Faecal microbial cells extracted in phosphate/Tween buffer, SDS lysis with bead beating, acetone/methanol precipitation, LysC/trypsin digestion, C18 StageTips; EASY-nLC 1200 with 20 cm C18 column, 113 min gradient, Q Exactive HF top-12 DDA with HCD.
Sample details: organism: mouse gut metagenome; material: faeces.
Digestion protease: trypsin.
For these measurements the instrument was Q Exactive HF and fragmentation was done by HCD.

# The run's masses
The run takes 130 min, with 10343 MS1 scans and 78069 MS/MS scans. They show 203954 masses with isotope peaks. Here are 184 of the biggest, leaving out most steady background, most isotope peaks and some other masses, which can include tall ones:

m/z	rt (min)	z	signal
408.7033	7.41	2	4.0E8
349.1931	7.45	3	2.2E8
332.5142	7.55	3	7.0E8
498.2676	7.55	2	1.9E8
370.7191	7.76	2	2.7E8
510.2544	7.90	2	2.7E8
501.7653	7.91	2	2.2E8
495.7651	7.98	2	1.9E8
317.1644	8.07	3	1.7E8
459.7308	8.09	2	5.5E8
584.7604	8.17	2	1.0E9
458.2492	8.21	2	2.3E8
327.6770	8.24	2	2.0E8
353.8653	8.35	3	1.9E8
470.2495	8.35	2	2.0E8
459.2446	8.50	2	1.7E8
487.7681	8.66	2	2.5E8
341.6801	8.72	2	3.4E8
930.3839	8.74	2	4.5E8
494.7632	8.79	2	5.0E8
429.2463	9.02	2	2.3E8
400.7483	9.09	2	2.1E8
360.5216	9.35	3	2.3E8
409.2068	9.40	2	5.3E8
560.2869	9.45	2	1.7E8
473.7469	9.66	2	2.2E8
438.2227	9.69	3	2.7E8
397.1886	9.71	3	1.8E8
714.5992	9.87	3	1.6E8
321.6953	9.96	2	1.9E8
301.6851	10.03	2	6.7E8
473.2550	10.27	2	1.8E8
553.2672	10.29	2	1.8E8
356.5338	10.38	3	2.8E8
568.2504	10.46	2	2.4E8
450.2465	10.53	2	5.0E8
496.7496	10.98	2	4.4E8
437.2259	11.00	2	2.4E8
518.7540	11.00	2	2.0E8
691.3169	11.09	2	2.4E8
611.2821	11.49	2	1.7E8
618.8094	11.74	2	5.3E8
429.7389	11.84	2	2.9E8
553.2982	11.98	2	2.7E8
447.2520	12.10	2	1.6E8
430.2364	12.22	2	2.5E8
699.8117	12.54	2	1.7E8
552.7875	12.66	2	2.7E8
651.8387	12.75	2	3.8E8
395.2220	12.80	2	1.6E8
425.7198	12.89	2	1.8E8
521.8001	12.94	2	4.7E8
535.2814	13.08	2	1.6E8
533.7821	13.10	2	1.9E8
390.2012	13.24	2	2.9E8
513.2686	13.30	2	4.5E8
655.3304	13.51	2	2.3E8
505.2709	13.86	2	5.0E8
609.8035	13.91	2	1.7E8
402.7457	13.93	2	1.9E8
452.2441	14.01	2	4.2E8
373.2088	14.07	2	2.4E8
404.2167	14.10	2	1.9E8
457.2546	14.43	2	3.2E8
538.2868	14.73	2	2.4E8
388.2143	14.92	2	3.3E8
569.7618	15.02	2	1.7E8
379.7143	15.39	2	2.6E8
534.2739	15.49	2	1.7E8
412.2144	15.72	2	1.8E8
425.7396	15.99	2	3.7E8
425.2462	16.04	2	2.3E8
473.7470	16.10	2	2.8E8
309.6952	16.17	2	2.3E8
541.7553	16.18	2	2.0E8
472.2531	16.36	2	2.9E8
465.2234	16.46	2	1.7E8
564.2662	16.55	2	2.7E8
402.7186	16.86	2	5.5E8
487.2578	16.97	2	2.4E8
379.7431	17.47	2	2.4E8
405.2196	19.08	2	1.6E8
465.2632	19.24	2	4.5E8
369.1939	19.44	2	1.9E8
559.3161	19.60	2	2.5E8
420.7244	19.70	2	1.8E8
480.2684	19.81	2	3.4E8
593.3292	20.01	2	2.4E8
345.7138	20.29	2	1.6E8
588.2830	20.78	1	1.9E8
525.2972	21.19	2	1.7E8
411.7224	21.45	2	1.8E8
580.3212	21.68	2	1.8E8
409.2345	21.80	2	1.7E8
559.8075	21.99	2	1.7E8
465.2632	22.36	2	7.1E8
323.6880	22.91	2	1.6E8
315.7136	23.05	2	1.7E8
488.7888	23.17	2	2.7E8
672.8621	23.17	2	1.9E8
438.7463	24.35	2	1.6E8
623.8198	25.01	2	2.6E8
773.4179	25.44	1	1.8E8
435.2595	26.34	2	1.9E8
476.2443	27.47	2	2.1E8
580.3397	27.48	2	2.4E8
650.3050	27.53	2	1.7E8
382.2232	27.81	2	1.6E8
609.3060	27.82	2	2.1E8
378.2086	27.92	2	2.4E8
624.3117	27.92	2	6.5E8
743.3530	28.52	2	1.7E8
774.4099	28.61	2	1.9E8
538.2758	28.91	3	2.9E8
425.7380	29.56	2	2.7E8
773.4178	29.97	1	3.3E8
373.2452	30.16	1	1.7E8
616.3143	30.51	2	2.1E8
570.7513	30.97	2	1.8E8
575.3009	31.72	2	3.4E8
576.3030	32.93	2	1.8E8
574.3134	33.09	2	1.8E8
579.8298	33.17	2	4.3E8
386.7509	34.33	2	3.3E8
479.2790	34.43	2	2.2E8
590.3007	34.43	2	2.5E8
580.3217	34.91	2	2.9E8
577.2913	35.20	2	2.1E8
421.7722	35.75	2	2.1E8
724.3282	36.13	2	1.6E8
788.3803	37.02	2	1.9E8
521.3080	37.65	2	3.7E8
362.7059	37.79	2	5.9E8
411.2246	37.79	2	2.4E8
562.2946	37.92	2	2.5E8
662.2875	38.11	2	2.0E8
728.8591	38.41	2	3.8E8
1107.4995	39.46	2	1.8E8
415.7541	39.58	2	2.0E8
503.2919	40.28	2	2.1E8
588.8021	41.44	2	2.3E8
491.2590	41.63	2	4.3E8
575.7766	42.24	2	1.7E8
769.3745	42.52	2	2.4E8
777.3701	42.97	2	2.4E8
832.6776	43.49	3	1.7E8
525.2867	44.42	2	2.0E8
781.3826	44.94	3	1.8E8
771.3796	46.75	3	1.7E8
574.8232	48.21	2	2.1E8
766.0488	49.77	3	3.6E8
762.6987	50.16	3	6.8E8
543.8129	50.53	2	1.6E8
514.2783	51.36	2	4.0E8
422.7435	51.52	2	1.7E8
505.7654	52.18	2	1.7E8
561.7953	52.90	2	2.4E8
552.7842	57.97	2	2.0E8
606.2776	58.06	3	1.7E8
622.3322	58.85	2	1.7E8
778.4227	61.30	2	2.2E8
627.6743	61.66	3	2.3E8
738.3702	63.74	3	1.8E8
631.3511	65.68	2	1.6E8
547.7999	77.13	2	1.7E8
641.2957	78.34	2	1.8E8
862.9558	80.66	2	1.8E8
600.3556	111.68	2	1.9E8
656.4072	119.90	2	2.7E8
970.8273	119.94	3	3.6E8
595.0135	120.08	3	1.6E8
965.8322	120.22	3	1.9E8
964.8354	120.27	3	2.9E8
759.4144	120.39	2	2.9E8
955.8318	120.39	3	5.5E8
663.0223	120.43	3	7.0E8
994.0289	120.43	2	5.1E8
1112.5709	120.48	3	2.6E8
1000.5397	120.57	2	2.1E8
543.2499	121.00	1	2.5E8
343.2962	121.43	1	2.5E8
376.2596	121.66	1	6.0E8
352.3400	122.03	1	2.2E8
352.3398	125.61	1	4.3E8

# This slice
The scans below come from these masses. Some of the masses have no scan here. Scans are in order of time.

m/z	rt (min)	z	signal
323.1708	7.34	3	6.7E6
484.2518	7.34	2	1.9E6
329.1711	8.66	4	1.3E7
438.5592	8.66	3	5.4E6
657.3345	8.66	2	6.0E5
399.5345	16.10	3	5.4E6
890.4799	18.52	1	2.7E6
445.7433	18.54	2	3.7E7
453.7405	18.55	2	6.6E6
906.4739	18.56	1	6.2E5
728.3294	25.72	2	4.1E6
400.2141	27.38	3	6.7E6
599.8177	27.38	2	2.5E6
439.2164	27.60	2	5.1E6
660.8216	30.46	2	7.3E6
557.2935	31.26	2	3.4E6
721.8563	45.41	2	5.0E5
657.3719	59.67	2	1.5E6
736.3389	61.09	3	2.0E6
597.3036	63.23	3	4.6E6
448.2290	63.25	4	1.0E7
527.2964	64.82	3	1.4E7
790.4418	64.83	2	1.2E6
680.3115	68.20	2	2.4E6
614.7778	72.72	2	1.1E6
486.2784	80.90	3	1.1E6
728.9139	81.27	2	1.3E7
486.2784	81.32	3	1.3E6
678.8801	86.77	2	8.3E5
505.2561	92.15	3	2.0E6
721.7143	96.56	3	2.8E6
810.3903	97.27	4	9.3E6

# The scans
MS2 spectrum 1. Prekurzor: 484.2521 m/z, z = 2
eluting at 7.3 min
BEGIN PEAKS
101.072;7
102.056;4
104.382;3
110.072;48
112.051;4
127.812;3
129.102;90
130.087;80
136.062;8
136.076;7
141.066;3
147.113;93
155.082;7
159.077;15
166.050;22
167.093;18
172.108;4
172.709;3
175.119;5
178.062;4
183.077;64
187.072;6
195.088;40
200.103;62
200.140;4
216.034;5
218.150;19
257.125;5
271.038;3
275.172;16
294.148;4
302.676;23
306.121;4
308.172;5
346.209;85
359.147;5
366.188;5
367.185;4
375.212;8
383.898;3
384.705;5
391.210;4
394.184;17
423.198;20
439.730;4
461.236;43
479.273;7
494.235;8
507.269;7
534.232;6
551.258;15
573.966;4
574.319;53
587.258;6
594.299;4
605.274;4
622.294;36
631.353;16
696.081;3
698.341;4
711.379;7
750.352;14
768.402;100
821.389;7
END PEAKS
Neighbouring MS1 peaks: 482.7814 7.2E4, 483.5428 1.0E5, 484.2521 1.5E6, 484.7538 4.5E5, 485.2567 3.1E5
Proposed sequence: AQGHLDAGAK, very strong
Explained peaks: 101.072 -> imm Q, 110.072 -> imm H, 129.102 -> y1-H2O, 130.087 -> y1-NH3, 147.113 -> y1, 159.077 -> internal DA-CO, 167.093 -> internal GH-CO, 172.108 -> a2, 183.077 -> b2-NH3, 187.072 -> internal DA, 195.088 -> internal GH, 200.103 -> b2, 200.140 -> y2-H2O, 218.150 -> y2, 257.125 -> b3, 275.172 -> y3, 308.172 -> internal GHL, 346.209 -> y4, 366.188 -> a4, 384.705 -> y8^2, 394.184 -> b4, 423.198 -> internal GHLD, 439.730 -> y9-H2O^2, 461.236 -> y5, 479.273 -> a5, 507.269 -> b5, 574.319 -> y6, 594.299 -> a6, 605.274 -> b6-NH3, 622.294 -> b6, 711.379 -> y7, 750.352 -> b8, 768.402 -> y8, 821.389 -> b9

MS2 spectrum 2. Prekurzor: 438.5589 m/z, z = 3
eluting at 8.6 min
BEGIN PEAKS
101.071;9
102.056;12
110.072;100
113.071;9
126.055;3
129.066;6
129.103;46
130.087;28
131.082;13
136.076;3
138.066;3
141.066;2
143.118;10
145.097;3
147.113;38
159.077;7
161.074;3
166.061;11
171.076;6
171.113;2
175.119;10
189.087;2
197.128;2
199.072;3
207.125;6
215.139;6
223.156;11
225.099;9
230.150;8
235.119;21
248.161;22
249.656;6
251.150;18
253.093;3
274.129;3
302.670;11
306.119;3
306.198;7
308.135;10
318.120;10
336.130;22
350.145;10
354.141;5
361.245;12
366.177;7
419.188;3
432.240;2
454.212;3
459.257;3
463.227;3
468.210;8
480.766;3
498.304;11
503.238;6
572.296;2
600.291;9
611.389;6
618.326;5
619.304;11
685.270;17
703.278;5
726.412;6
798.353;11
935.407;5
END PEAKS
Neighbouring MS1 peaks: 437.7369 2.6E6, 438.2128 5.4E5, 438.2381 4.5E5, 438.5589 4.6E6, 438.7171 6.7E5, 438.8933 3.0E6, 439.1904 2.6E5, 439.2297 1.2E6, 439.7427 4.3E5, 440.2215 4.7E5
Proposed sequence: ESHPHDIHITK, very strong
Explained peaks: 102.056 -> a1, 110.072 -> imm H, 129.103 -> y1-H2O, 130.087 -> y1-NH3, 147.113 -> y1, 189.087 -> a2, 197.128 -> internal IT-H2O, 199.072 -> b2-H2O, 207.125 -> internal HP-CO, 215.139 -> internal IT, 223.156 -> internal IH-CO, 225.099 -> internal SH, 230.150 -> y2-H2O, 235.119 -> internal HP, 248.161 -> y2, 249.656 -> y4^2, 251.150 -> internal IH, 253.093 -> internal HD, 306.198 -> y5^2, 336.130 -> b3-H2O, 350.145 -> internal PHD, 354.141 -> b3, 361.245 -> y3, 366.177 -> internal HDI, 432.240 -> y7^2, 463.227 -> internal PHDI, 468.210 -> b8-H2O^2, 480.766 -> y8^2, 498.304 -> y4, 503.238 -> internal HDIH, 600.291 -> internal PHDIH, 611.389 -> y5, 685.270 -> b6-H2O, 703.278 -> b6, 726.412 -> y6, 798.353 -> b7-H2O, 935.407 -> b8-H2O

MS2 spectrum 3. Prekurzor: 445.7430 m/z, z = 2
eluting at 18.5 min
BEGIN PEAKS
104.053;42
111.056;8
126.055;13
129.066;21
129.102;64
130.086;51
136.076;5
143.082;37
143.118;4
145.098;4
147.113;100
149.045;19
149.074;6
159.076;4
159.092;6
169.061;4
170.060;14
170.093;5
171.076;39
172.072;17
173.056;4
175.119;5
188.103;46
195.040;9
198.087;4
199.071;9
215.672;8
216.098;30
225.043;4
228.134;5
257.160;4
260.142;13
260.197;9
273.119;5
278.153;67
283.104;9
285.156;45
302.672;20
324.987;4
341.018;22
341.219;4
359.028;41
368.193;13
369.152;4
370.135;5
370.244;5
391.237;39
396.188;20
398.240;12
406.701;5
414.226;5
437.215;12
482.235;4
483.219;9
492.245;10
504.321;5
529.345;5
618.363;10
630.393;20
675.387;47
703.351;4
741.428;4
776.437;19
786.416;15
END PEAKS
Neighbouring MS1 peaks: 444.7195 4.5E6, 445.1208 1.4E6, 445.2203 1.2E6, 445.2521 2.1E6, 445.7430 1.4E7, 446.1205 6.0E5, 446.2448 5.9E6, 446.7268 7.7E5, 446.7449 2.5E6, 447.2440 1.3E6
Proposed sequence: NTGNILMK, very strong
Explained peaks: 104.053 -> imm M, 129.102 -> y1-H2O, 130.086 -> y1-NH3, 147.113 -> y1, 159.076 -> internal TG, 172.072 -> internal GN, 188.103 -> a2, 198.087 -> b2-H2O, 199.071 -> b2-NH3, 216.098 -> b2, 228.134 -> internal NI, 260.142 -> y2-H2O, 273.119 -> b3, 278.153 -> y2, 285.156 -> internal GNI, 341.219 -> internal NIL, 369.152 -> b4-H2O, 370.135 -> b4-NH3, 391.237 -> y3, 398.240 -> internal GNIL, 482.235 -> b5-H2O, 483.219 -> b5-NH3, 504.321 -> y4, 618.363 -> y5, 675.387 -> y6, 776.437 -> y7

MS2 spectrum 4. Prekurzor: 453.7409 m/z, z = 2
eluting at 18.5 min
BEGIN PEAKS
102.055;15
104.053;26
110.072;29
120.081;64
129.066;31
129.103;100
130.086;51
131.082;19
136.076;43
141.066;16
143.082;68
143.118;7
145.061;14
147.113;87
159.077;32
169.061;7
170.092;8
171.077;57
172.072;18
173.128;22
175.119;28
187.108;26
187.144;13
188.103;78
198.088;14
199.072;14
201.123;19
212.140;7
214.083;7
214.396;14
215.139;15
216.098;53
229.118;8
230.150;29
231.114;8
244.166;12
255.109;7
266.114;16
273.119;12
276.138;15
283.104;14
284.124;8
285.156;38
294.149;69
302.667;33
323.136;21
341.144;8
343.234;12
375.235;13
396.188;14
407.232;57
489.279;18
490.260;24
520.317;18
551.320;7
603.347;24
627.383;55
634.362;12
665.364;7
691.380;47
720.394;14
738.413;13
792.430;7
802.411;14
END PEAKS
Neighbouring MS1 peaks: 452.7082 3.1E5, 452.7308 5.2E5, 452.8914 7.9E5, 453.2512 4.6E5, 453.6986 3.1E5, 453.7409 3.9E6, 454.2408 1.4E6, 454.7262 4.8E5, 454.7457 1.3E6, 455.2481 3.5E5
Relative to scan 3, the neutral mass is about 16.00 Da heavier. The peaks in common include that scan's b2, b3 and y1. Shifted by that mass: scan 3's y2 to 294.149, y3 to 407.232, y4 to 520.317, y5 to 634.362, y6 to 691.380.
Proposed sequence: NTGNILM(ox)K, very strong
Explained peaks: 104.053 -> imm M, 129.103 -> y1-H2O, 130.086 -> y1-NH3, 147.113 -> y1, 188.103 -> a2, 198.088 -> b2-H2O, 199.072 -> b2-NH3, 216.098 -> b2, 230.150 -> y2-CH4SO, 255.109 -> b3-H2O, 273.119 -> b3, 276.138 -> y2-H2O, 285.156 -> internal GNI, 294.149 -> y2, 343.234 -> y3-CH4SO, 407.232 -> y3, 520.317 -> y4, 627.383 -> y6-CH4SO, 634.362 -> y5, 691.380 -> y6, 792.430 -> y7

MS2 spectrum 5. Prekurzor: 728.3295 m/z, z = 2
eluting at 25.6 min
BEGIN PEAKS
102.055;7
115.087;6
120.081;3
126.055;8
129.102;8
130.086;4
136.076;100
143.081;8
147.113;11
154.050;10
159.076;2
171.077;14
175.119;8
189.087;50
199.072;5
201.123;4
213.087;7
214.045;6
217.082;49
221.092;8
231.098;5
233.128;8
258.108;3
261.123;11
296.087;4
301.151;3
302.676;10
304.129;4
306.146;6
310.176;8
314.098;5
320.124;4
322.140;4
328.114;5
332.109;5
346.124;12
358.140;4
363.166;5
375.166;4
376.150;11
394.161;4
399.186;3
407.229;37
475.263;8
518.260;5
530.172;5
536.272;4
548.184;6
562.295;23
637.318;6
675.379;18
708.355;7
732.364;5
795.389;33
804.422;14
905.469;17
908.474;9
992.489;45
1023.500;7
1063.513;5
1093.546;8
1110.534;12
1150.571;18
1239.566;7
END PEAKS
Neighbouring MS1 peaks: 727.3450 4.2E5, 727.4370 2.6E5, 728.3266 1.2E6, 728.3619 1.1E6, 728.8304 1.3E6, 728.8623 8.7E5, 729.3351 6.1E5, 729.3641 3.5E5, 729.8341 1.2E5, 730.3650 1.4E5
Proposed sequence: SEESDISATEPYK, very strong
Explained peaks: 102.055 -> imm E, 129.102 -> y1-H2O, 130.086 -> y1-NH3, 136.076 -> imm Y, 147.113 -> y1, 159.076 -> internal SA, 189.087 -> a2, 199.072 -> b2-H2O, 201.123 -> internal IS, 213.087 -> internal TE-H2O, 217.082 -> b2, 231.098 -> internal TE, 233.128 -> internal PY-CO, 261.123 -> internal PY, 310.176 -> y2, 314.098 -> internal ESD-H2O, 328.114 -> b3-H2O, 332.109 -> internal ESD, 346.124 -> b3, 399.186 -> internal ATEP, 407.229 -> y3, 518.260 -> y4-H2O, 530.172 -> b5-H2O, 536.272 -> y4, 548.184 -> b5, 637.318 -> y5, 708.355 -> y6, 795.389 -> y7, 908.474 -> y8, 1023.500 -> y9, 1110.534 -> y10, 1239.566 -> y11

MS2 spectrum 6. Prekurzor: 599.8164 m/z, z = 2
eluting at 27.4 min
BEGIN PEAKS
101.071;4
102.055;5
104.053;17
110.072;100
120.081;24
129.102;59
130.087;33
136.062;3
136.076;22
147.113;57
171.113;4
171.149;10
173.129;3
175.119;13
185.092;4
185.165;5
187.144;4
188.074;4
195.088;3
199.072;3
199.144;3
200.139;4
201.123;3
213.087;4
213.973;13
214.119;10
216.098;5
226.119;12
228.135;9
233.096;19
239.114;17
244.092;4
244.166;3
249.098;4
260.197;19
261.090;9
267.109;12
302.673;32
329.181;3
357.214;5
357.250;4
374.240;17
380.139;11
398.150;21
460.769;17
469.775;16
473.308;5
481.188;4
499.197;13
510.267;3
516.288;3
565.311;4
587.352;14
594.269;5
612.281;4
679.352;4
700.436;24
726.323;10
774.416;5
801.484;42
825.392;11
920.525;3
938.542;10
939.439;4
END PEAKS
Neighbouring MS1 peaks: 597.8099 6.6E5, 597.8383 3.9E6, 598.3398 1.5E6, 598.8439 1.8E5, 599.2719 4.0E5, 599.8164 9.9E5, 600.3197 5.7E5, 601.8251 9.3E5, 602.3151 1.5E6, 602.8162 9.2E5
Proposed sequence: MEHTINVNLK, very strong
Explained peaks: 102.055 -> imm E, 104.053 -> imm M, 110.072 -> imm H, 129.102 -> y1-H2O, 130.087 -> y1-NH3, 147.113 -> y1, 200.139 -> internal IN-CO, 214.119 -> internal NV, 228.135 -> internal IN, 233.096 -> a2, 239.114 -> internal HT, 249.098 -> internal EH-H2O, 260.197 -> y2, 261.090 -> b2, 267.109 -> internal EH, 329.181 -> internal TIN, 357.214 -> y3-NH3, 374.240 -> y3, 380.139 -> b3-H2O, 398.150 -> b3, 460.769 -> y8-H2O^2, 469.775 -> y8^2, 473.308 -> y4, 481.188 -> b4-H2O, 499.197 -> b4, 587.352 -> y5, 594.269 -> b5-H2O, 612.281 -> b5, 700.436 -> y6, 726.323 -> b6, 801.484 -> y7, 825.392 -> b7, 920.525 -> y8-H2O, 938.542 -> y8, 939.439 -> b8

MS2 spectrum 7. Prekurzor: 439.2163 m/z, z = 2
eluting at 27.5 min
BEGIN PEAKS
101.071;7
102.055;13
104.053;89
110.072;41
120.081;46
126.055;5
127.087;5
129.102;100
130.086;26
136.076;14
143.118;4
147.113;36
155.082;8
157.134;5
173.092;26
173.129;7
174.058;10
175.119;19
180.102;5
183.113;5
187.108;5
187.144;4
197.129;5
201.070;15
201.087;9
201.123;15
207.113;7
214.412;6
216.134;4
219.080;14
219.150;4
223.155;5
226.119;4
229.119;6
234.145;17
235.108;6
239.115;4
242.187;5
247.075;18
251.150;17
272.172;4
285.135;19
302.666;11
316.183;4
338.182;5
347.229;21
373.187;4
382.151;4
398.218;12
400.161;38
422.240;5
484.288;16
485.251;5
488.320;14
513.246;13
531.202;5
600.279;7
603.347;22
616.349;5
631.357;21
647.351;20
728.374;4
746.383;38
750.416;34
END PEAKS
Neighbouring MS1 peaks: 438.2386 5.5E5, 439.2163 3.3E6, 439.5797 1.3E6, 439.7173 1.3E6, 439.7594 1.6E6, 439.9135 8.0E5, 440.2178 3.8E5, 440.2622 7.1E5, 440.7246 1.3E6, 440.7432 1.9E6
Proposed sequence: MDFHLSK, very strong
Explained peaks: 104.053 -> imm M, 110.072 -> imm H, 120.081 -> imm F, 129.102 -> y1-H2O, 130.086 -> y1-NH3, 147.113 -> y1, 173.129 -> internal LS-CO, 183.113 -> internal LS-H2O, 201.123 -> internal LS, 216.134 -> y2-H2O, 219.080 -> a2, 223.155 -> internal HL-CO, 234.145 -> y2, 247.075 -> b2, 251.150 -> internal HL, 285.135 -> internal FH, 316.183 -> y5^2, 338.182 -> internal HLS, 347.229 -> y3, 398.218 -> internal FHL, 400.161 -> internal DFH, 484.288 -> y4, 485.251 -> internal FHLS, 513.246 -> internal DFHL, 531.202 -> b4, 631.357 -> y5, 728.374 -> y6-H2O, 746.383 -> y6

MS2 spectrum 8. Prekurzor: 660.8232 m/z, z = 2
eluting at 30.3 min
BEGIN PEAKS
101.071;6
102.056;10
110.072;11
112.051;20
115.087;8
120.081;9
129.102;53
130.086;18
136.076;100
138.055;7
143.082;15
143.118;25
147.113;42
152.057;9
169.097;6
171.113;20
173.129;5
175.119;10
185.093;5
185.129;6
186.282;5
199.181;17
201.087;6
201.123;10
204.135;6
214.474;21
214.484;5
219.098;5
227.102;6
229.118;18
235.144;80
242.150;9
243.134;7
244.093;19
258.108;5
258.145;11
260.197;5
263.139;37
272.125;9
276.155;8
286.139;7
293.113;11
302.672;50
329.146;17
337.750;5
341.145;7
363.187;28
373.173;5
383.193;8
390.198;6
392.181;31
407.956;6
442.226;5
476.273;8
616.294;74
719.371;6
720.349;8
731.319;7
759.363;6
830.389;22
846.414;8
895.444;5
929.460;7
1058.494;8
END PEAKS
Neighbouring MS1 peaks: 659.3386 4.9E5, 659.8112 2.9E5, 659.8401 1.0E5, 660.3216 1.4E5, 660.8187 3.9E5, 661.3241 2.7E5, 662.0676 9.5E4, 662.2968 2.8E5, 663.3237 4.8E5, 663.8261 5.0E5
Proposed sequence: VYEVVN(deam)PENEK, very strong
Explained peaks: 102.056 -> imm E, 129.102 -> y1-H2O, 130.086 -> y1-NH3, 136.076 -> imm Y, 147.113 -> y1, 201.123 -> internal EV-CO, 227.102 -> internal PE, 229.118 -> internal EV, 235.144 -> a2, 244.093 -> internal EN, 258.145 -> y2-H2O, 263.139 -> b2, 276.155 -> y2, 293.113 -> internal YE, 341.145 -> internal PEN, 373.173 -> y3-NH3, 390.198 -> y3, 392.181 -> b3, 616.294 -> y5, 731.319 -> y6, 830.389 -> y7, 929.460 -> y8, 1058.494 -> y9

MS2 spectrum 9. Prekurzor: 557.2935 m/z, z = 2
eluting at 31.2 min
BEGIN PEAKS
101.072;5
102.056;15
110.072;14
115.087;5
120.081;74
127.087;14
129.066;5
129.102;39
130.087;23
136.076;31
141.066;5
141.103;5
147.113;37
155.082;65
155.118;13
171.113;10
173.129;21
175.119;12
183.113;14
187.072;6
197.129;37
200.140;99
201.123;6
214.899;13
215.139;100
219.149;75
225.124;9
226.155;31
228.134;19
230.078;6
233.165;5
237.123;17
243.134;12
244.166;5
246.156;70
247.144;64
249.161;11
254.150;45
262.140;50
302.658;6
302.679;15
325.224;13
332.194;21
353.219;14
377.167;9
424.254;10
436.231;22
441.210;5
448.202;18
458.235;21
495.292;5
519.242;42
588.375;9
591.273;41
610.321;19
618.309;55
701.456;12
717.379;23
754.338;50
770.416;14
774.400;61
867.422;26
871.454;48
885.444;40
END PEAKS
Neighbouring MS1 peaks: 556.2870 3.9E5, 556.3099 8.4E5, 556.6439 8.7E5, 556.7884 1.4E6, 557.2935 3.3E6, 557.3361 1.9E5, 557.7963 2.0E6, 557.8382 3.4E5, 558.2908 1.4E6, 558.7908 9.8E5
Proposed sequence: ELPGVVAAN(deam)DK, very strong
Explained peaks: 102.056 -> a1, 129.102 -> y1-H2O, 130.087 -> y1-NH3, 147.113 -> y1, 215.139 -> a2, 225.124 -> b2-H2O, 243.134 -> b2, 254.150 -> internal PGV, 262.140 -> y2, 353.219 -> internal PGVV, 377.167 -> y3, 424.254 -> internal PGVVA, 436.231 -> y9^2, 448.202 -> y4, 495.292 -> internal PGVVAA, 519.242 -> y5, 618.309 -> y6, 717.379 -> y7, 774.400 -> y8, 871.454 -> y9

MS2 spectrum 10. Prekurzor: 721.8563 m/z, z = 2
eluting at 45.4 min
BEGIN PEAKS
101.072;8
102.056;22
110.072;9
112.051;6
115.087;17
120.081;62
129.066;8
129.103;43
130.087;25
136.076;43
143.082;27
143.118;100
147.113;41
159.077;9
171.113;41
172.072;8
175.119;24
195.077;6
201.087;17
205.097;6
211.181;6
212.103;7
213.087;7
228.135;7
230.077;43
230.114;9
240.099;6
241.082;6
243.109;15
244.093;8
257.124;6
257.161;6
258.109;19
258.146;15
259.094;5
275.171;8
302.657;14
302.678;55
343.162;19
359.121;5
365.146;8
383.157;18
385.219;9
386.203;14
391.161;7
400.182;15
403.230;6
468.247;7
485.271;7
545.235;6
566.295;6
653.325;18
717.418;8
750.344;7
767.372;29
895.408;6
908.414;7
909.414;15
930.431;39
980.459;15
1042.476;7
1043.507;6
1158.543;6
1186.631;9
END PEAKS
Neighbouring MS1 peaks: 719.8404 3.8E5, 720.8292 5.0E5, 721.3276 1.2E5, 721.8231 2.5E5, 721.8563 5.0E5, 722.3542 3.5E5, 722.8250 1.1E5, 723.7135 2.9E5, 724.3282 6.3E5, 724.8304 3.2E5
Proposed sequence: GINDLYNSYQQK, strong
Explained peaks: 101.072 -> imm Q, 129.103 -> y1-H2O, 130.087 -> y1-NH3, 136.076 -> imm Y, 143.118 -> a2, 147.113 -> y1, 171.113 -> b2, 228.135 -> internal IN, 230.077 -> internal ND, 257.124 -> internal QQ, 257.161 -> a3, 258.146 -> y2-NH3, 275.171 -> y2, 343.162 -> internal IND, 365.146 -> internal YNS, 383.157 -> b4-NH3, 385.219 -> y3-H2O, 386.203 -> y3-NH3, 400.182 -> b4, 403.230 -> y3, 566.295 -> y4, 653.325 -> y5, 750.344 -> y6-NH3, 767.372 -> y6, 930.431 -> y7, 1043.507 -> y8, 1158.543 -> y9

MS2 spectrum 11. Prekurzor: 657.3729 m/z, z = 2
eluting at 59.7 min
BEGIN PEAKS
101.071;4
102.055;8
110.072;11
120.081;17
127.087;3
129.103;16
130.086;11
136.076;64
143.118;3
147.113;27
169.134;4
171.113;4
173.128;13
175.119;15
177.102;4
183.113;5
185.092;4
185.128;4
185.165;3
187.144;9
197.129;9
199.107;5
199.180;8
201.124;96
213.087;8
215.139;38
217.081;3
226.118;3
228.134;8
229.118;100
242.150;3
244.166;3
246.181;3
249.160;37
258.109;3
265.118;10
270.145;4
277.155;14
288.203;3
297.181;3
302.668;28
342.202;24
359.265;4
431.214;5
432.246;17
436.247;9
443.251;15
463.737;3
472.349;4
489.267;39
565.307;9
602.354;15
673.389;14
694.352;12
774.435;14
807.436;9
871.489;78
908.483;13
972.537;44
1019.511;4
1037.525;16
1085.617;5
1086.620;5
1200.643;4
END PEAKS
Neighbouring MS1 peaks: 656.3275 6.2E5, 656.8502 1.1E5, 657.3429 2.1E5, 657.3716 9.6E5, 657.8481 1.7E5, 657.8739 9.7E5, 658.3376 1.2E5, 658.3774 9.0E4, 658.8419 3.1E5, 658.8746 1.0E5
Proposed sequence: DLITPTALGPSTK, very strong
Explained peaks: 129.103 -> y1-H2O, 130.086 -> y1-NH3, 143.118 -> internal LG-CO, 147.113 -> y1, 171.113 -> internal LG, 185.092 -> internal PS, 185.128 -> internal AL, 187.144 -> internal IT-CO, 197.129 -> internal IT-H2O, 199.107 -> internal TP, 201.124 -> a2, 215.139 -> internal IT, 229.118 -> b2, 242.150 -> internal ALG, 270.145 -> internal PTA, 342.202 -> b3, 432.246 -> y4, 436.247 -> y9^2, 443.251 -> b4, 489.267 -> y5, 602.354 -> y6, 673.389 -> y7, 774.435 -> y8, 871.489 -> y9, 972.537 -> y10, 1085.617 -> y11, 1086.620 -> y11 13C

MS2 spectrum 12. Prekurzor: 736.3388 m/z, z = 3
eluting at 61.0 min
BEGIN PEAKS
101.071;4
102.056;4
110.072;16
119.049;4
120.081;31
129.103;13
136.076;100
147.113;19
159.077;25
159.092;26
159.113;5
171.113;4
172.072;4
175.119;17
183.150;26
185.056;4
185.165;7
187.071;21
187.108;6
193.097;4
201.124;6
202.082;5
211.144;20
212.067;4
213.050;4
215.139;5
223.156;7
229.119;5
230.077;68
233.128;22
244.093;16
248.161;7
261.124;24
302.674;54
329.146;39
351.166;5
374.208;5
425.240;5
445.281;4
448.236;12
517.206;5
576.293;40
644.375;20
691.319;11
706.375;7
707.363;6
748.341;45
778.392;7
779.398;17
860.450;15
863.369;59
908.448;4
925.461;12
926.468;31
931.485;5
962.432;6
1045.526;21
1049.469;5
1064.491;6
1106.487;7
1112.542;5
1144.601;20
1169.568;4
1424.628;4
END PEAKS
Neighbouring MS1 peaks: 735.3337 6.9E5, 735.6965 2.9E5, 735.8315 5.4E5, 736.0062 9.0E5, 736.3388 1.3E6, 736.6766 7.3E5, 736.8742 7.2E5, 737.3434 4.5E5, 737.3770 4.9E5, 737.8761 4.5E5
Proposed sequence: YPLVDGHGNFGSVDGDGAAAMR selected as M+1, very strong
Explained peaks: 110.072 -> imm H, 120.081 -> imm F, 136.076 -> imm Y, 175.119 -> y1, 230.077 -> internal GDG, 233.128 -> a2, 244.093 -> internal DGA, 261.124 -> b2, 374.208 -> b3, 425.240 -> internal PLVD, 448.236 -> y4, 576.293 -> y6, 691.319 -> y7, 748.341 -> y8, 863.369 -> y9, 962.432 -> y10, 1049.469 -> y11, 1106.487 -> y12, 1424.628 -> y15

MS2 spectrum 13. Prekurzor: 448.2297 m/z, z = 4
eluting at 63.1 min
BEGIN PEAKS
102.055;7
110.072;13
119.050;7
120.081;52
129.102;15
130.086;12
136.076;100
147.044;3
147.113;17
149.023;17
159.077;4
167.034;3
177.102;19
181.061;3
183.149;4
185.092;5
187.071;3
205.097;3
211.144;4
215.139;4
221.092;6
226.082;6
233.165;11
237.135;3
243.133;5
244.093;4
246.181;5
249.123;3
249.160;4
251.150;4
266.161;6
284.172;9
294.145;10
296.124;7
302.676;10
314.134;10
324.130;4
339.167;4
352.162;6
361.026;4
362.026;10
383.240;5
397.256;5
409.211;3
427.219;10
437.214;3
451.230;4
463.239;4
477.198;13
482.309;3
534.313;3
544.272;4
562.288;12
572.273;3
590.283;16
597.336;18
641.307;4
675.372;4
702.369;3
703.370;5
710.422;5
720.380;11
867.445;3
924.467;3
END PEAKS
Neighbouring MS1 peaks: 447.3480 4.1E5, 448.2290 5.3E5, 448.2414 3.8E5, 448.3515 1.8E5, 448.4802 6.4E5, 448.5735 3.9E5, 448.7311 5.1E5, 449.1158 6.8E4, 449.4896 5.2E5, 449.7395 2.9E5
Proposed sequence: LPSEYIYGFGEHIHK, very strong
Explained peaks: 102.055 -> imm E, 110.072 -> imm H, 120.081 -> imm F, 129.102 -> y1-H2O, 130.086 -> y1-NH3, 136.076 -> imm Y, 147.113 -> y1, 159.077 -> internal GE-CO, 177.102 -> internal GF-CO, 183.149 -> a2, 185.092 -> internal PS, 187.071 -> internal GE, 205.097 -> internal GF, 211.144 -> b2, 221.092 -> internal YG, 251.150 -> internal HI, 266.161 -> y2-H2O, 284.172 -> y2, 296.124 -> internal PSE-H2O, 314.134 -> internal PSE, 324.130 -> internal GEH, 397.256 -> y3, 409.211 -> b4-H2O, 427.219 -> b4, 437.214 -> internal GEHI, 477.198 -> internal PSEY, 534.313 -> y4, 544.272 -> y9^2, 562.288 -> a5, 572.273 -> b5-H2O, 590.283 -> b5, 675.372 -> a6, 702.369 -> y6-H2O, 703.370 -> b6, 720.380 -> y6, 867.445 -> y7, 924.467 -> y8

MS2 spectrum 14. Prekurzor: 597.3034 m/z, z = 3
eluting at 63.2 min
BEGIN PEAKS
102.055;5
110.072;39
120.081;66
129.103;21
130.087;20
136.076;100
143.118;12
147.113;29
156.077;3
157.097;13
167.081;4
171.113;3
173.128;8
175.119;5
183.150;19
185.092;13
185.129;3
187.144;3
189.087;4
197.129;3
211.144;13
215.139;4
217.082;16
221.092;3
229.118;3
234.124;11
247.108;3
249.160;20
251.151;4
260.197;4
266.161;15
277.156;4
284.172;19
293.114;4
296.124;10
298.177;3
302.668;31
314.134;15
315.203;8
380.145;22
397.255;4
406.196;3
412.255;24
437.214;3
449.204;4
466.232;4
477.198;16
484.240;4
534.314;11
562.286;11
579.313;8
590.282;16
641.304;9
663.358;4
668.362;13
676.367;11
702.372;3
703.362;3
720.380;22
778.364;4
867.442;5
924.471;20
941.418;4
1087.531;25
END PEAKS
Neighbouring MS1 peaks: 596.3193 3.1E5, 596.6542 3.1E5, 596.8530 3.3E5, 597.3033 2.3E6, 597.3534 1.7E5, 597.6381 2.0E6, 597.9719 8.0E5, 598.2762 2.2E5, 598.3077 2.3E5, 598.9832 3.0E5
The same neutral mass as scan 13, in a different charge state and at about the same time. Shared peaks include scan 13's b6, y1, y2, y3, y4, y6, y7 and y8.
Proposed sequence: LPSEYIYGFGEHIHK, very strong
Explained peaks: 102.055 -> imm E, 110.072 -> imm H, 120.081 -> imm F, 129.103 -> y1-H2O, 130.087 -> y1-NH3, 136.076 -> imm Y, 147.113 -> y1, 157.097 -> internal PS-CO, 167.081 -> internal PS-H2O, 183.150 -> a2, 185.092 -> internal PS, 189.087 -> internal SE-CO, 211.144 -> b2, 217.082 -> internal SE, 221.092 -> internal YG, 249.160 -> internal YI-CO, 251.151 -> internal HI, 266.161 -> y2-H2O, 277.156 -> internal YI, 284.172 -> y2, 293.114 -> internal EY, 296.124 -> internal PSE-H2O, 298.177 -> b3, 314.134 -> internal PSE, 380.145 -> internal SEY, 397.255 -> y3, 406.196 -> internal EYI, 437.214 -> internal GEHI, 477.198 -> internal PSEY, 534.314 -> y4, 562.286 -> a5, 590.282 -> b5, 663.358 -> y5, 702.372 -> y6-H2O, 703.362 -> b6, 720.380 -> y6, 867.442 -> y7, 924.471 -> y8, 1087.531 -> y9

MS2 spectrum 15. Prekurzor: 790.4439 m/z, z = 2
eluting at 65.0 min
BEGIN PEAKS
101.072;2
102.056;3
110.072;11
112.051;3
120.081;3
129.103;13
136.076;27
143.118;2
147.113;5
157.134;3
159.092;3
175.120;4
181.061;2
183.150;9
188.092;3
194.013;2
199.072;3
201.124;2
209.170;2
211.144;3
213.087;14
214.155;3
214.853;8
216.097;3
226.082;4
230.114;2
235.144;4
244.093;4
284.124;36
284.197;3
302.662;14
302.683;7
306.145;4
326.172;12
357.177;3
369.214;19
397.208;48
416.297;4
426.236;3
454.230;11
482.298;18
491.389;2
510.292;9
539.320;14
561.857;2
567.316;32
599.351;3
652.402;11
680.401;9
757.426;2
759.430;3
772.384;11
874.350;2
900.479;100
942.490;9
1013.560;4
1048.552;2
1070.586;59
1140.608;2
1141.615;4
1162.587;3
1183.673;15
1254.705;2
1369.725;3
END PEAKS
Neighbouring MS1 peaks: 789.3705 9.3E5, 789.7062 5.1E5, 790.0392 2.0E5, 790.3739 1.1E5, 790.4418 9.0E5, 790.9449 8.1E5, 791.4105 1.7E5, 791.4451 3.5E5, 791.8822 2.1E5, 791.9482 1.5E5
Proposed sequence: LPDAIGIPEEELRK, very strong
Explained peaks: 102.056 -> imm E, 129.103 -> y1-H2O, 147.113 -> y1, 183.150 -> a2, 211.144 -> b2, 213.087 -> internal PD, 284.124 -> internal PDA, 284.197 -> internal IGI, 326.172 -> b3, 357.177 -> internal DAIG, 369.214 -> a4, 397.208 -> b4, 416.297 -> y3, 454.230 -> internal PDAIG, 482.298 -> a5, 510.292 -> b5, 539.320 -> a6, 567.316 -> b6, 652.402 -> a7, 680.401 -> b7, 900.479 -> y7, 1013.560 -> y8, 1070.586 -> y9, 1183.673 -> y10, 1254.705 -> y11, 1369.725 -> y12

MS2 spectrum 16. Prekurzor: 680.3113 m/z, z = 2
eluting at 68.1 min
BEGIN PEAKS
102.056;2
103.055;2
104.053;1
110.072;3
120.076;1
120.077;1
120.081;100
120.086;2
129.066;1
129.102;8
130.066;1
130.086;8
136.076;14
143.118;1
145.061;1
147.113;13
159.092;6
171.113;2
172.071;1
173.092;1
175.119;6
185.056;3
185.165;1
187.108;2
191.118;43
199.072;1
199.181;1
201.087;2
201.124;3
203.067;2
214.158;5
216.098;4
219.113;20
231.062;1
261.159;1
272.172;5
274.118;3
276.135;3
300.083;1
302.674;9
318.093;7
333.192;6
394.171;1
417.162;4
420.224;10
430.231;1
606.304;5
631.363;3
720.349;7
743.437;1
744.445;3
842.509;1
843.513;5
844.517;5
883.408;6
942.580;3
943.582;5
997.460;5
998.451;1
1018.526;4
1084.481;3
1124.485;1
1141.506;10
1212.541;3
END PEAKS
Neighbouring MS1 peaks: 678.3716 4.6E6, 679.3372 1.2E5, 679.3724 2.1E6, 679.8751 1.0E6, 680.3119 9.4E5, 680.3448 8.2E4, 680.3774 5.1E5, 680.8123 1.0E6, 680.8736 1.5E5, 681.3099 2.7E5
Proposed sequence: FAGSNYNWSWK, very strong
Explained peaks: 120.081 -> imm F, 129.066 -> internal AG, 129.102 -> y1-H2O, 130.086 -> y1-NH3, 136.076 -> imm Y, 145.061 -> internal GS, 147.113 -> y1, 159.092 -> imm W, 191.118 -> a2, 216.098 -> internal AGS, 219.113 -> b2, 274.118 -> internal WS, 276.135 -> b3, 333.192 -> y2, 420.224 -> y3, 606.304 -> y4, 720.349 -> y5, 883.408 -> y6, 997.460 -> y7, 1084.481 -> y8, 1124.485 -> y9-NH3, 1141.506 -> y9, 1212.541 -> y10

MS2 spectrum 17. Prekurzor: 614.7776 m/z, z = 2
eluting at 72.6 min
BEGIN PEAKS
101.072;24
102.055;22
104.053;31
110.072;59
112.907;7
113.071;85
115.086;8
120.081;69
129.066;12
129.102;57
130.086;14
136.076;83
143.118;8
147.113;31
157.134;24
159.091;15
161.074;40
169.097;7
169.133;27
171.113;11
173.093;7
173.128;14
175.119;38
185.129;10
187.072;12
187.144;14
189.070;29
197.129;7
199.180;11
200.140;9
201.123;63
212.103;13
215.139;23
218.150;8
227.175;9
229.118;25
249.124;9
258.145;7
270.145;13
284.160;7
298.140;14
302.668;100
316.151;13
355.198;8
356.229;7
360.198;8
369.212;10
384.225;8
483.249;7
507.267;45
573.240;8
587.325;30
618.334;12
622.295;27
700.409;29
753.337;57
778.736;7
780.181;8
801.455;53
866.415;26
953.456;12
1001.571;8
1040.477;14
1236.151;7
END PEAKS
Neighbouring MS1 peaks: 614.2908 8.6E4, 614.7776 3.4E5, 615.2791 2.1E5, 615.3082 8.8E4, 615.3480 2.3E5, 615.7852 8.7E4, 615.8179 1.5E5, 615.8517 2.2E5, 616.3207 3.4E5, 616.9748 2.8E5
Proposed sequence: GMSSLMDFANR, very strong
Explained peaks: 104.053 -> imm M, 120.081 -> imm F, 161.074 -> a2, 175.119 -> y1, 189.070 -> b2, 360.198 -> y3, 507.267 -> y4, 622.295 -> y5, 753.337 -> y6, 866.415 -> y7, 953.456 -> y8, 1040.477 -> y9

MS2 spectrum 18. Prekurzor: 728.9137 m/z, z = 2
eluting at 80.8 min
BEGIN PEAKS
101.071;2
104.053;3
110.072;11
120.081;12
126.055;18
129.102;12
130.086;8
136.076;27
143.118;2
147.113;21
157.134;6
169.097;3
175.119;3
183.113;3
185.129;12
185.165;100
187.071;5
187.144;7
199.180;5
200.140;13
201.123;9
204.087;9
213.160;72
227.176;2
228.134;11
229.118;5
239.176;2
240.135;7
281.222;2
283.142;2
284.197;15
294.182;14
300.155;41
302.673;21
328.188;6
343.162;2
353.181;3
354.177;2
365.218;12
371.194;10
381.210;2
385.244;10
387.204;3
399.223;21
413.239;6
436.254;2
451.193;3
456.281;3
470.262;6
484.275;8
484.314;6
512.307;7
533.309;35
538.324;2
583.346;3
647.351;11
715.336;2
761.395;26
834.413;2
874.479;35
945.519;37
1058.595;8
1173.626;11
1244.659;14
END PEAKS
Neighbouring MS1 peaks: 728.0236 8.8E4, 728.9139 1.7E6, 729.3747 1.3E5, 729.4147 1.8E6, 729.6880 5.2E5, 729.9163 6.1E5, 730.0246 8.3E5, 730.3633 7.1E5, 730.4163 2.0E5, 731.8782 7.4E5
Proposed sequence: VLADLALNNPAAFK, very strong
Explained peaks: 120.081 -> imm F, 129.102 -> y1-H2O, 130.086 -> y1-NH3, 147.113 -> y1, 157.134 -> internal LA-CO, 169.097 -> internal PA, 185.129 -> internal LA, 185.165 -> a2, 187.071 -> internal AD, 200.140 -> internal LN-CO, 201.123 -> internal DL-CO, 213.160 -> b2, 228.134 -> internal LN, 229.118 -> internal DL, 240.135 -> internal PAA, 283.142 -> internal NPA, 284.197 -> b3, 294.182 -> y2, 300.155 -> internal LAD, 354.177 -> internal NPAA, 365.218 -> y3, 371.194 -> internal ADLA, 381.210 -> b4-H2O, 387.204 -> internal PAAF, 399.223 -> b4, 413.239 -> internal LADL, 436.254 -> y4, 484.314 -> a5, 512.307 -> b5, 533.309 -> y5, 583.346 -> b6, 647.351 -> y6, 761.395 -> y7, 874.479 -> y8, 945.519 -> y9, 1058.595 -> y10, 1173.626 -> y11, 1244.659 -> y12

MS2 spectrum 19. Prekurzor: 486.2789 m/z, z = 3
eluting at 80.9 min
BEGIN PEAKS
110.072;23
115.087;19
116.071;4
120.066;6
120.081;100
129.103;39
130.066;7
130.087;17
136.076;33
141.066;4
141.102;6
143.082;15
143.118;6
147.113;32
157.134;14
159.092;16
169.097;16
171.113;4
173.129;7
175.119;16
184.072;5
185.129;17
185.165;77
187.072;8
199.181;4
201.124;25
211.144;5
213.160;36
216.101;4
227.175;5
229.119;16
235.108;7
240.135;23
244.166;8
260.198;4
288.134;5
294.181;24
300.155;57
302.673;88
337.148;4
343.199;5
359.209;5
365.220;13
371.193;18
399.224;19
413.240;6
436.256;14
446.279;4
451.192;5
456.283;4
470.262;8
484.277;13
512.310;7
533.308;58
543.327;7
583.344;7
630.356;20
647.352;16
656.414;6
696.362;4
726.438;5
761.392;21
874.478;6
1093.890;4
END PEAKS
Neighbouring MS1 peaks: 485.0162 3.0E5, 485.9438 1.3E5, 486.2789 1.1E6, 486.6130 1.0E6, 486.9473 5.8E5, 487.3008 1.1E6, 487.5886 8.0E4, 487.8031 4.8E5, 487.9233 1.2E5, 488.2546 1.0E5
Same neutral mass as scan 18, in a different charge state and at about the same time. Shared peaks include that scan's y1, y2, y3, y4, y5, y6, y7 and y8.
Proposed sequence: VLADLALNNPAAFK, very strong
Explained peaks: 115.087 -> internal AA-CO, 120.081 -> imm F, 129.103 -> y1-H2O, 130.087 -> y1-NH3, 141.102 -> internal PA-CO, 143.082 -> internal AA, 147.113 -> y1, 157.134 -> internal LA-CO, 169.097 -> internal PA, 185.129 -> internal LA, 185.165 -> a2, 187.072 -> internal AD, 201.124 -> internal DL-CO, 213.160 -> b2, 229.119 -> internal DL, 240.135 -> internal PAA, 294.181 -> y2, 300.155 -> internal LAD, 365.220 -> y3, 371.193 -> internal ADLA, 399.224 -> b4, 413.240 -> internal LADL, 436.256 -> y4, 512.310 -> b5, 533.308 -> y5, 583.344 -> b6, 647.352 -> y6, 761.392 -> y7, 874.478 -> y8

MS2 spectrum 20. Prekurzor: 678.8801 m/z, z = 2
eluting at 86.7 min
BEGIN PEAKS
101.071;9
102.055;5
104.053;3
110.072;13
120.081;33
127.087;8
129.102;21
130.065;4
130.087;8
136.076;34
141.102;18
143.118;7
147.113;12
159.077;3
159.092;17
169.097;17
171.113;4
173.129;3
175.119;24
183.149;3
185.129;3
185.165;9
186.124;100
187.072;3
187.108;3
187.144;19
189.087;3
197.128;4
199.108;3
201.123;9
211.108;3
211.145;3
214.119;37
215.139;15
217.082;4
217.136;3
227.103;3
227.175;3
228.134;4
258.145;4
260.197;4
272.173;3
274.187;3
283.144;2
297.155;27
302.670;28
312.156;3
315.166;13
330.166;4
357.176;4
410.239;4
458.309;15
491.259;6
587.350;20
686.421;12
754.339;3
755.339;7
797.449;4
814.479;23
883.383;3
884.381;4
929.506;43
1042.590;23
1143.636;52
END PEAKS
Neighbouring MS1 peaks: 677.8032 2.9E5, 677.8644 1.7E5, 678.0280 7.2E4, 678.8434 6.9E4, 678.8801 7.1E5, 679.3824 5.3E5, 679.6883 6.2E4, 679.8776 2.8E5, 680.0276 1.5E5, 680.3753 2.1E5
Proposed sequence: NVTLDQVEAIVR, very strong
Explained peaks: 101.071 -> imm Q, 102.055 -> imm E, 173.129 -> internal VT-CO, 175.119 -> y1, 185.129 -> internal AI, 186.124 -> a2, 187.144 -> internal TL-CO, 197.128 -> internal TL-H2O, 201.123 -> internal VT, 214.119 -> b2, 215.139 -> internal TL, 228.134 -> internal QV, 274.187 -> y2, 297.155 -> b3-H2O, 312.156 -> internal TLD-H2O, 315.166 -> b3, 330.166 -> internal TLD, 357.176 -> internal LDQ, 410.239 -> b4-H2O, 458.309 -> y4, 587.350 -> y5, 686.421 -> y6, 797.449 -> y7-NH3, 814.479 -> y7, 929.506 -> y8, 1042.590 -> y9, 1143.636 -> y10

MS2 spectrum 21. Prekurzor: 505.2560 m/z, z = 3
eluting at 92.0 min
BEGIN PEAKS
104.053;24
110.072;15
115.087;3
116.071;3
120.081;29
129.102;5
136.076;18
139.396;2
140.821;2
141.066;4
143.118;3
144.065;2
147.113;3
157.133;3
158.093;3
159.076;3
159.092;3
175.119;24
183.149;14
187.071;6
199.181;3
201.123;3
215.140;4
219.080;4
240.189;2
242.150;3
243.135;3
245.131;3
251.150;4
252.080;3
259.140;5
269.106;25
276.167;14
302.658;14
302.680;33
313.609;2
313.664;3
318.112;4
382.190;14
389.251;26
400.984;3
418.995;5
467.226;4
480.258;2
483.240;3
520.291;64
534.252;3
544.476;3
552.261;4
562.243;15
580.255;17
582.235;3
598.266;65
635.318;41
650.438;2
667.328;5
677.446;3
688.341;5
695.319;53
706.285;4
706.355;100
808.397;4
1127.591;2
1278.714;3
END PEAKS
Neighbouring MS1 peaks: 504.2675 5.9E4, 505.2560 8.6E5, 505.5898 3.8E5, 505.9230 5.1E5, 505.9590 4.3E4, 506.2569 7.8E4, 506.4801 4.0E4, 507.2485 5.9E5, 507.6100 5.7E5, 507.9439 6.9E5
Proposed sequence: MHITDPIADMLTR, very strong
Explained peaks: 104.053 -> imm M, 110.072 -> imm H, 158.093 -> y1-NH3, 159.076 -> internal AD-CO, 175.119 -> y1, 187.071 -> internal AD, 215.140 -> internal IT, 245.131 -> internal ML, 251.150 -> internal HI, 259.140 -> y2-NH3, 269.106 -> b2, 276.167 -> y2, 318.112 -> internal ADM, 382.190 -> b3, 389.251 -> y3, 467.226 -> internal HITD, 483.240 -> b4, 520.291 -> y4, 580.255 -> b5-H2O, 598.266 -> b5, 635.318 -> y5, 667.328 -> a6, 688.341 -> y6-H2O, 695.319 -> b6, 706.355 -> y6, 808.397 -> b7

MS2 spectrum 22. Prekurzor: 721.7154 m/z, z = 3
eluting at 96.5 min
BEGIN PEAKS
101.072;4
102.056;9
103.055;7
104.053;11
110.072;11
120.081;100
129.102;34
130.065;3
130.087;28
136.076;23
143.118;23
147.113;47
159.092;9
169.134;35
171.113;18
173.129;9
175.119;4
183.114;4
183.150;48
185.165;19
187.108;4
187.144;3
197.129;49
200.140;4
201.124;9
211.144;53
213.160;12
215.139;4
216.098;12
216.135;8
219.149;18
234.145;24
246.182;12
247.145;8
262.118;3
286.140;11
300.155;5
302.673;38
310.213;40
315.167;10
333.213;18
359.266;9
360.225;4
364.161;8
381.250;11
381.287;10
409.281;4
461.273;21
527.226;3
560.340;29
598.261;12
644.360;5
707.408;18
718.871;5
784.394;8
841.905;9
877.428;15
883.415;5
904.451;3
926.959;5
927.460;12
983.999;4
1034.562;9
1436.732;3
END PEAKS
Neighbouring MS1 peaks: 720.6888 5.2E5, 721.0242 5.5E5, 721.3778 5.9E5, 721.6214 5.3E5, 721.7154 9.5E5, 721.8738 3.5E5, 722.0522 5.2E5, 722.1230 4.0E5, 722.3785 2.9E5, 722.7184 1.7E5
Proposed sequence: VPLVADMSSDIFSRPVDVSK selected as M+1, very strong
Explained peaks: 104.053 -> imm M, 120.081 -> imm F, 129.102 -> y1-H2O, 130.087 -> y1-NH3, 143.118 -> internal VA-CO, 147.113 -> y1, 169.134 -> a2, 171.113 -> internal VA, 183.150 -> internal PL-CO, 185.165 -> internal LV-CO, 187.108 -> internal VS, 197.129 -> b2, 211.144 -> internal PL, 213.160 -> internal LV, 216.135 -> y2-H2O, 234.145 -> y2, 286.140 -> internal VAD, 310.213 -> b3, 333.213 -> y3, 381.250 -> internal PLVA, 381.287 -> a4, 409.281 -> b4, 644.360 -> y6, 718.871 -> y13^2, 784.394 -> y14^2, 841.905 -> y15^2, 877.428 -> y16^2, 926.959 -> y17^2, 927.460 -> y17^2 13C, 1034.562 -> y9, 1436.732 -> y13

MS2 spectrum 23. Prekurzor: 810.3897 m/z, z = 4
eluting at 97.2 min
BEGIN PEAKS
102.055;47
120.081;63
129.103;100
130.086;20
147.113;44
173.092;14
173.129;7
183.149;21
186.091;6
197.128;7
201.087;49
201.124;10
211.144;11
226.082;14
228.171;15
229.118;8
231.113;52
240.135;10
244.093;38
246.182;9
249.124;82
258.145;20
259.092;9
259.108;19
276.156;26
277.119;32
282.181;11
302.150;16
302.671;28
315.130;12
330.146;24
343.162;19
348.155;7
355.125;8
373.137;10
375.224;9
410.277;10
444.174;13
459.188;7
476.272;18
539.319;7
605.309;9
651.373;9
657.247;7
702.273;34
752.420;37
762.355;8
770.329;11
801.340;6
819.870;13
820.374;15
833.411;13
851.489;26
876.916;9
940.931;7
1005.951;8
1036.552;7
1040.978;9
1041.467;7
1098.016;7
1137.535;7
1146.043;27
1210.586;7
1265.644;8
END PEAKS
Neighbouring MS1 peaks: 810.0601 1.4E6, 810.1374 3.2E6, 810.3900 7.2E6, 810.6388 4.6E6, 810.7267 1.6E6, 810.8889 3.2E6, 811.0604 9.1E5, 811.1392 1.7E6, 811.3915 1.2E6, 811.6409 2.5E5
Proposed sequence: EFAENEVKPLAEEIDEEERFPMETVEK selected as M+1, very strong
Explained peaks: 102.055 -> a1, 120.081 -> imm F, 129.103 -> y1-H2O, 130.086 -> y1-NH3, 147.113 -> y1, 173.092 -> internal AE-CO, 173.129 -> internal TV-CO, 183.149 -> internal PL-CO, 201.087 -> internal AE, 201.124 -> internal TV, 211.144 -> internal PL, 226.082 -> internal EN-H2O, 228.171 -> internal VK, 229.118 -> internal EV, 244.093 -> internal EN, 249.124 -> a2, 258.145 -> y2-H2O, 259.092 -> internal EE, 259.108 -> b2-H2O, 276.156 -> y2, 277.119 -> b2, 282.181 -> internal PLA, 315.130 -> internal AEN, 330.146 -> b3-H2O, 343.162 -> internal NEV, 348.155 -> b3, 355.125 -> internal ENE-H2O, 373.137 -> internal ENE, 375.224 -> y3, 410.277 -> internal KPLA, 444.174 -> internal AENE, 459.188 -> b4-H2O, 476.272 -> y4, 605.309 -> y5, 702.273 -> b6-H2O, 762.355 -> y12^2, 801.340 -> b7-H2O, 819.870 -> y13^2, 820.374 -> y13^2 13C, 833.411 -> y7, 940.931 -> y15^2, 1040.978 -> y17^2, 1137.535 -> y19-NH3^2, 1146.043 -> y19^2

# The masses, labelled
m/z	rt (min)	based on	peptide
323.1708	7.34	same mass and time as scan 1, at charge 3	AQGHLDAGAK
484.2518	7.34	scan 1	AQGHLDAGAK
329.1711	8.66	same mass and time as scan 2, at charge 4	ESHPHDIHITK
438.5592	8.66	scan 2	ESHPHDIHITK
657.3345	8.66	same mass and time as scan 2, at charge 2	ESHPHDIHITK
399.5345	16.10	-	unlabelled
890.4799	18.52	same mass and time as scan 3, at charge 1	NTGNILMK
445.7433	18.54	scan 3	NTGNILMK
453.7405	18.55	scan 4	NTGNILM(ox)K
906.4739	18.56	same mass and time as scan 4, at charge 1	NTGNILM(ox)K
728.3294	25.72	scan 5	SEESDISATEPYK
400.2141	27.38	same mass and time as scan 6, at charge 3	MEHTINVNLK
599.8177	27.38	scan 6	MEHTINVNLK
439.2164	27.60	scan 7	MDFHLSK
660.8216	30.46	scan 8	VYEVVN(deam)PENEK
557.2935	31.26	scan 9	ELPGVVAAN(deam)DK
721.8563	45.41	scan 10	GINDLYNSYQQK
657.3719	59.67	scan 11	DLITPTALGPSTK
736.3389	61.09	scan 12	YPLVDGHGNFGSVDGDGAAAMR selected as M+1
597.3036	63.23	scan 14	LPSEYIYGFGEHIHK
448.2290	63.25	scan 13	LPSEYIYGFGEHIHK
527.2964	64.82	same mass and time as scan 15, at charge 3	LPDAIGIPEEELRK
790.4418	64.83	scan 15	LPDAIGIPEEELRK
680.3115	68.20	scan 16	FAGSNYNWSWK
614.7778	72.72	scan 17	GMSSLMDFANR
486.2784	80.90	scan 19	VLADLALNNPAAFK
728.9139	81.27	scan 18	VLADLALNNPAAFK
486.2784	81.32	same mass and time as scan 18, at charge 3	VLADLALNNPAAFK
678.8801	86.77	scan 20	NVTLDQVEAIVR
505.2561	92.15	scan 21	MHITDPIADMLTR
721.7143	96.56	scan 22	VPLVADMSSDIFSRPVDVSK selected as M+1
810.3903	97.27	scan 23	EFAENEVKPLAEEIDEEERFPMETVEK selected as M+1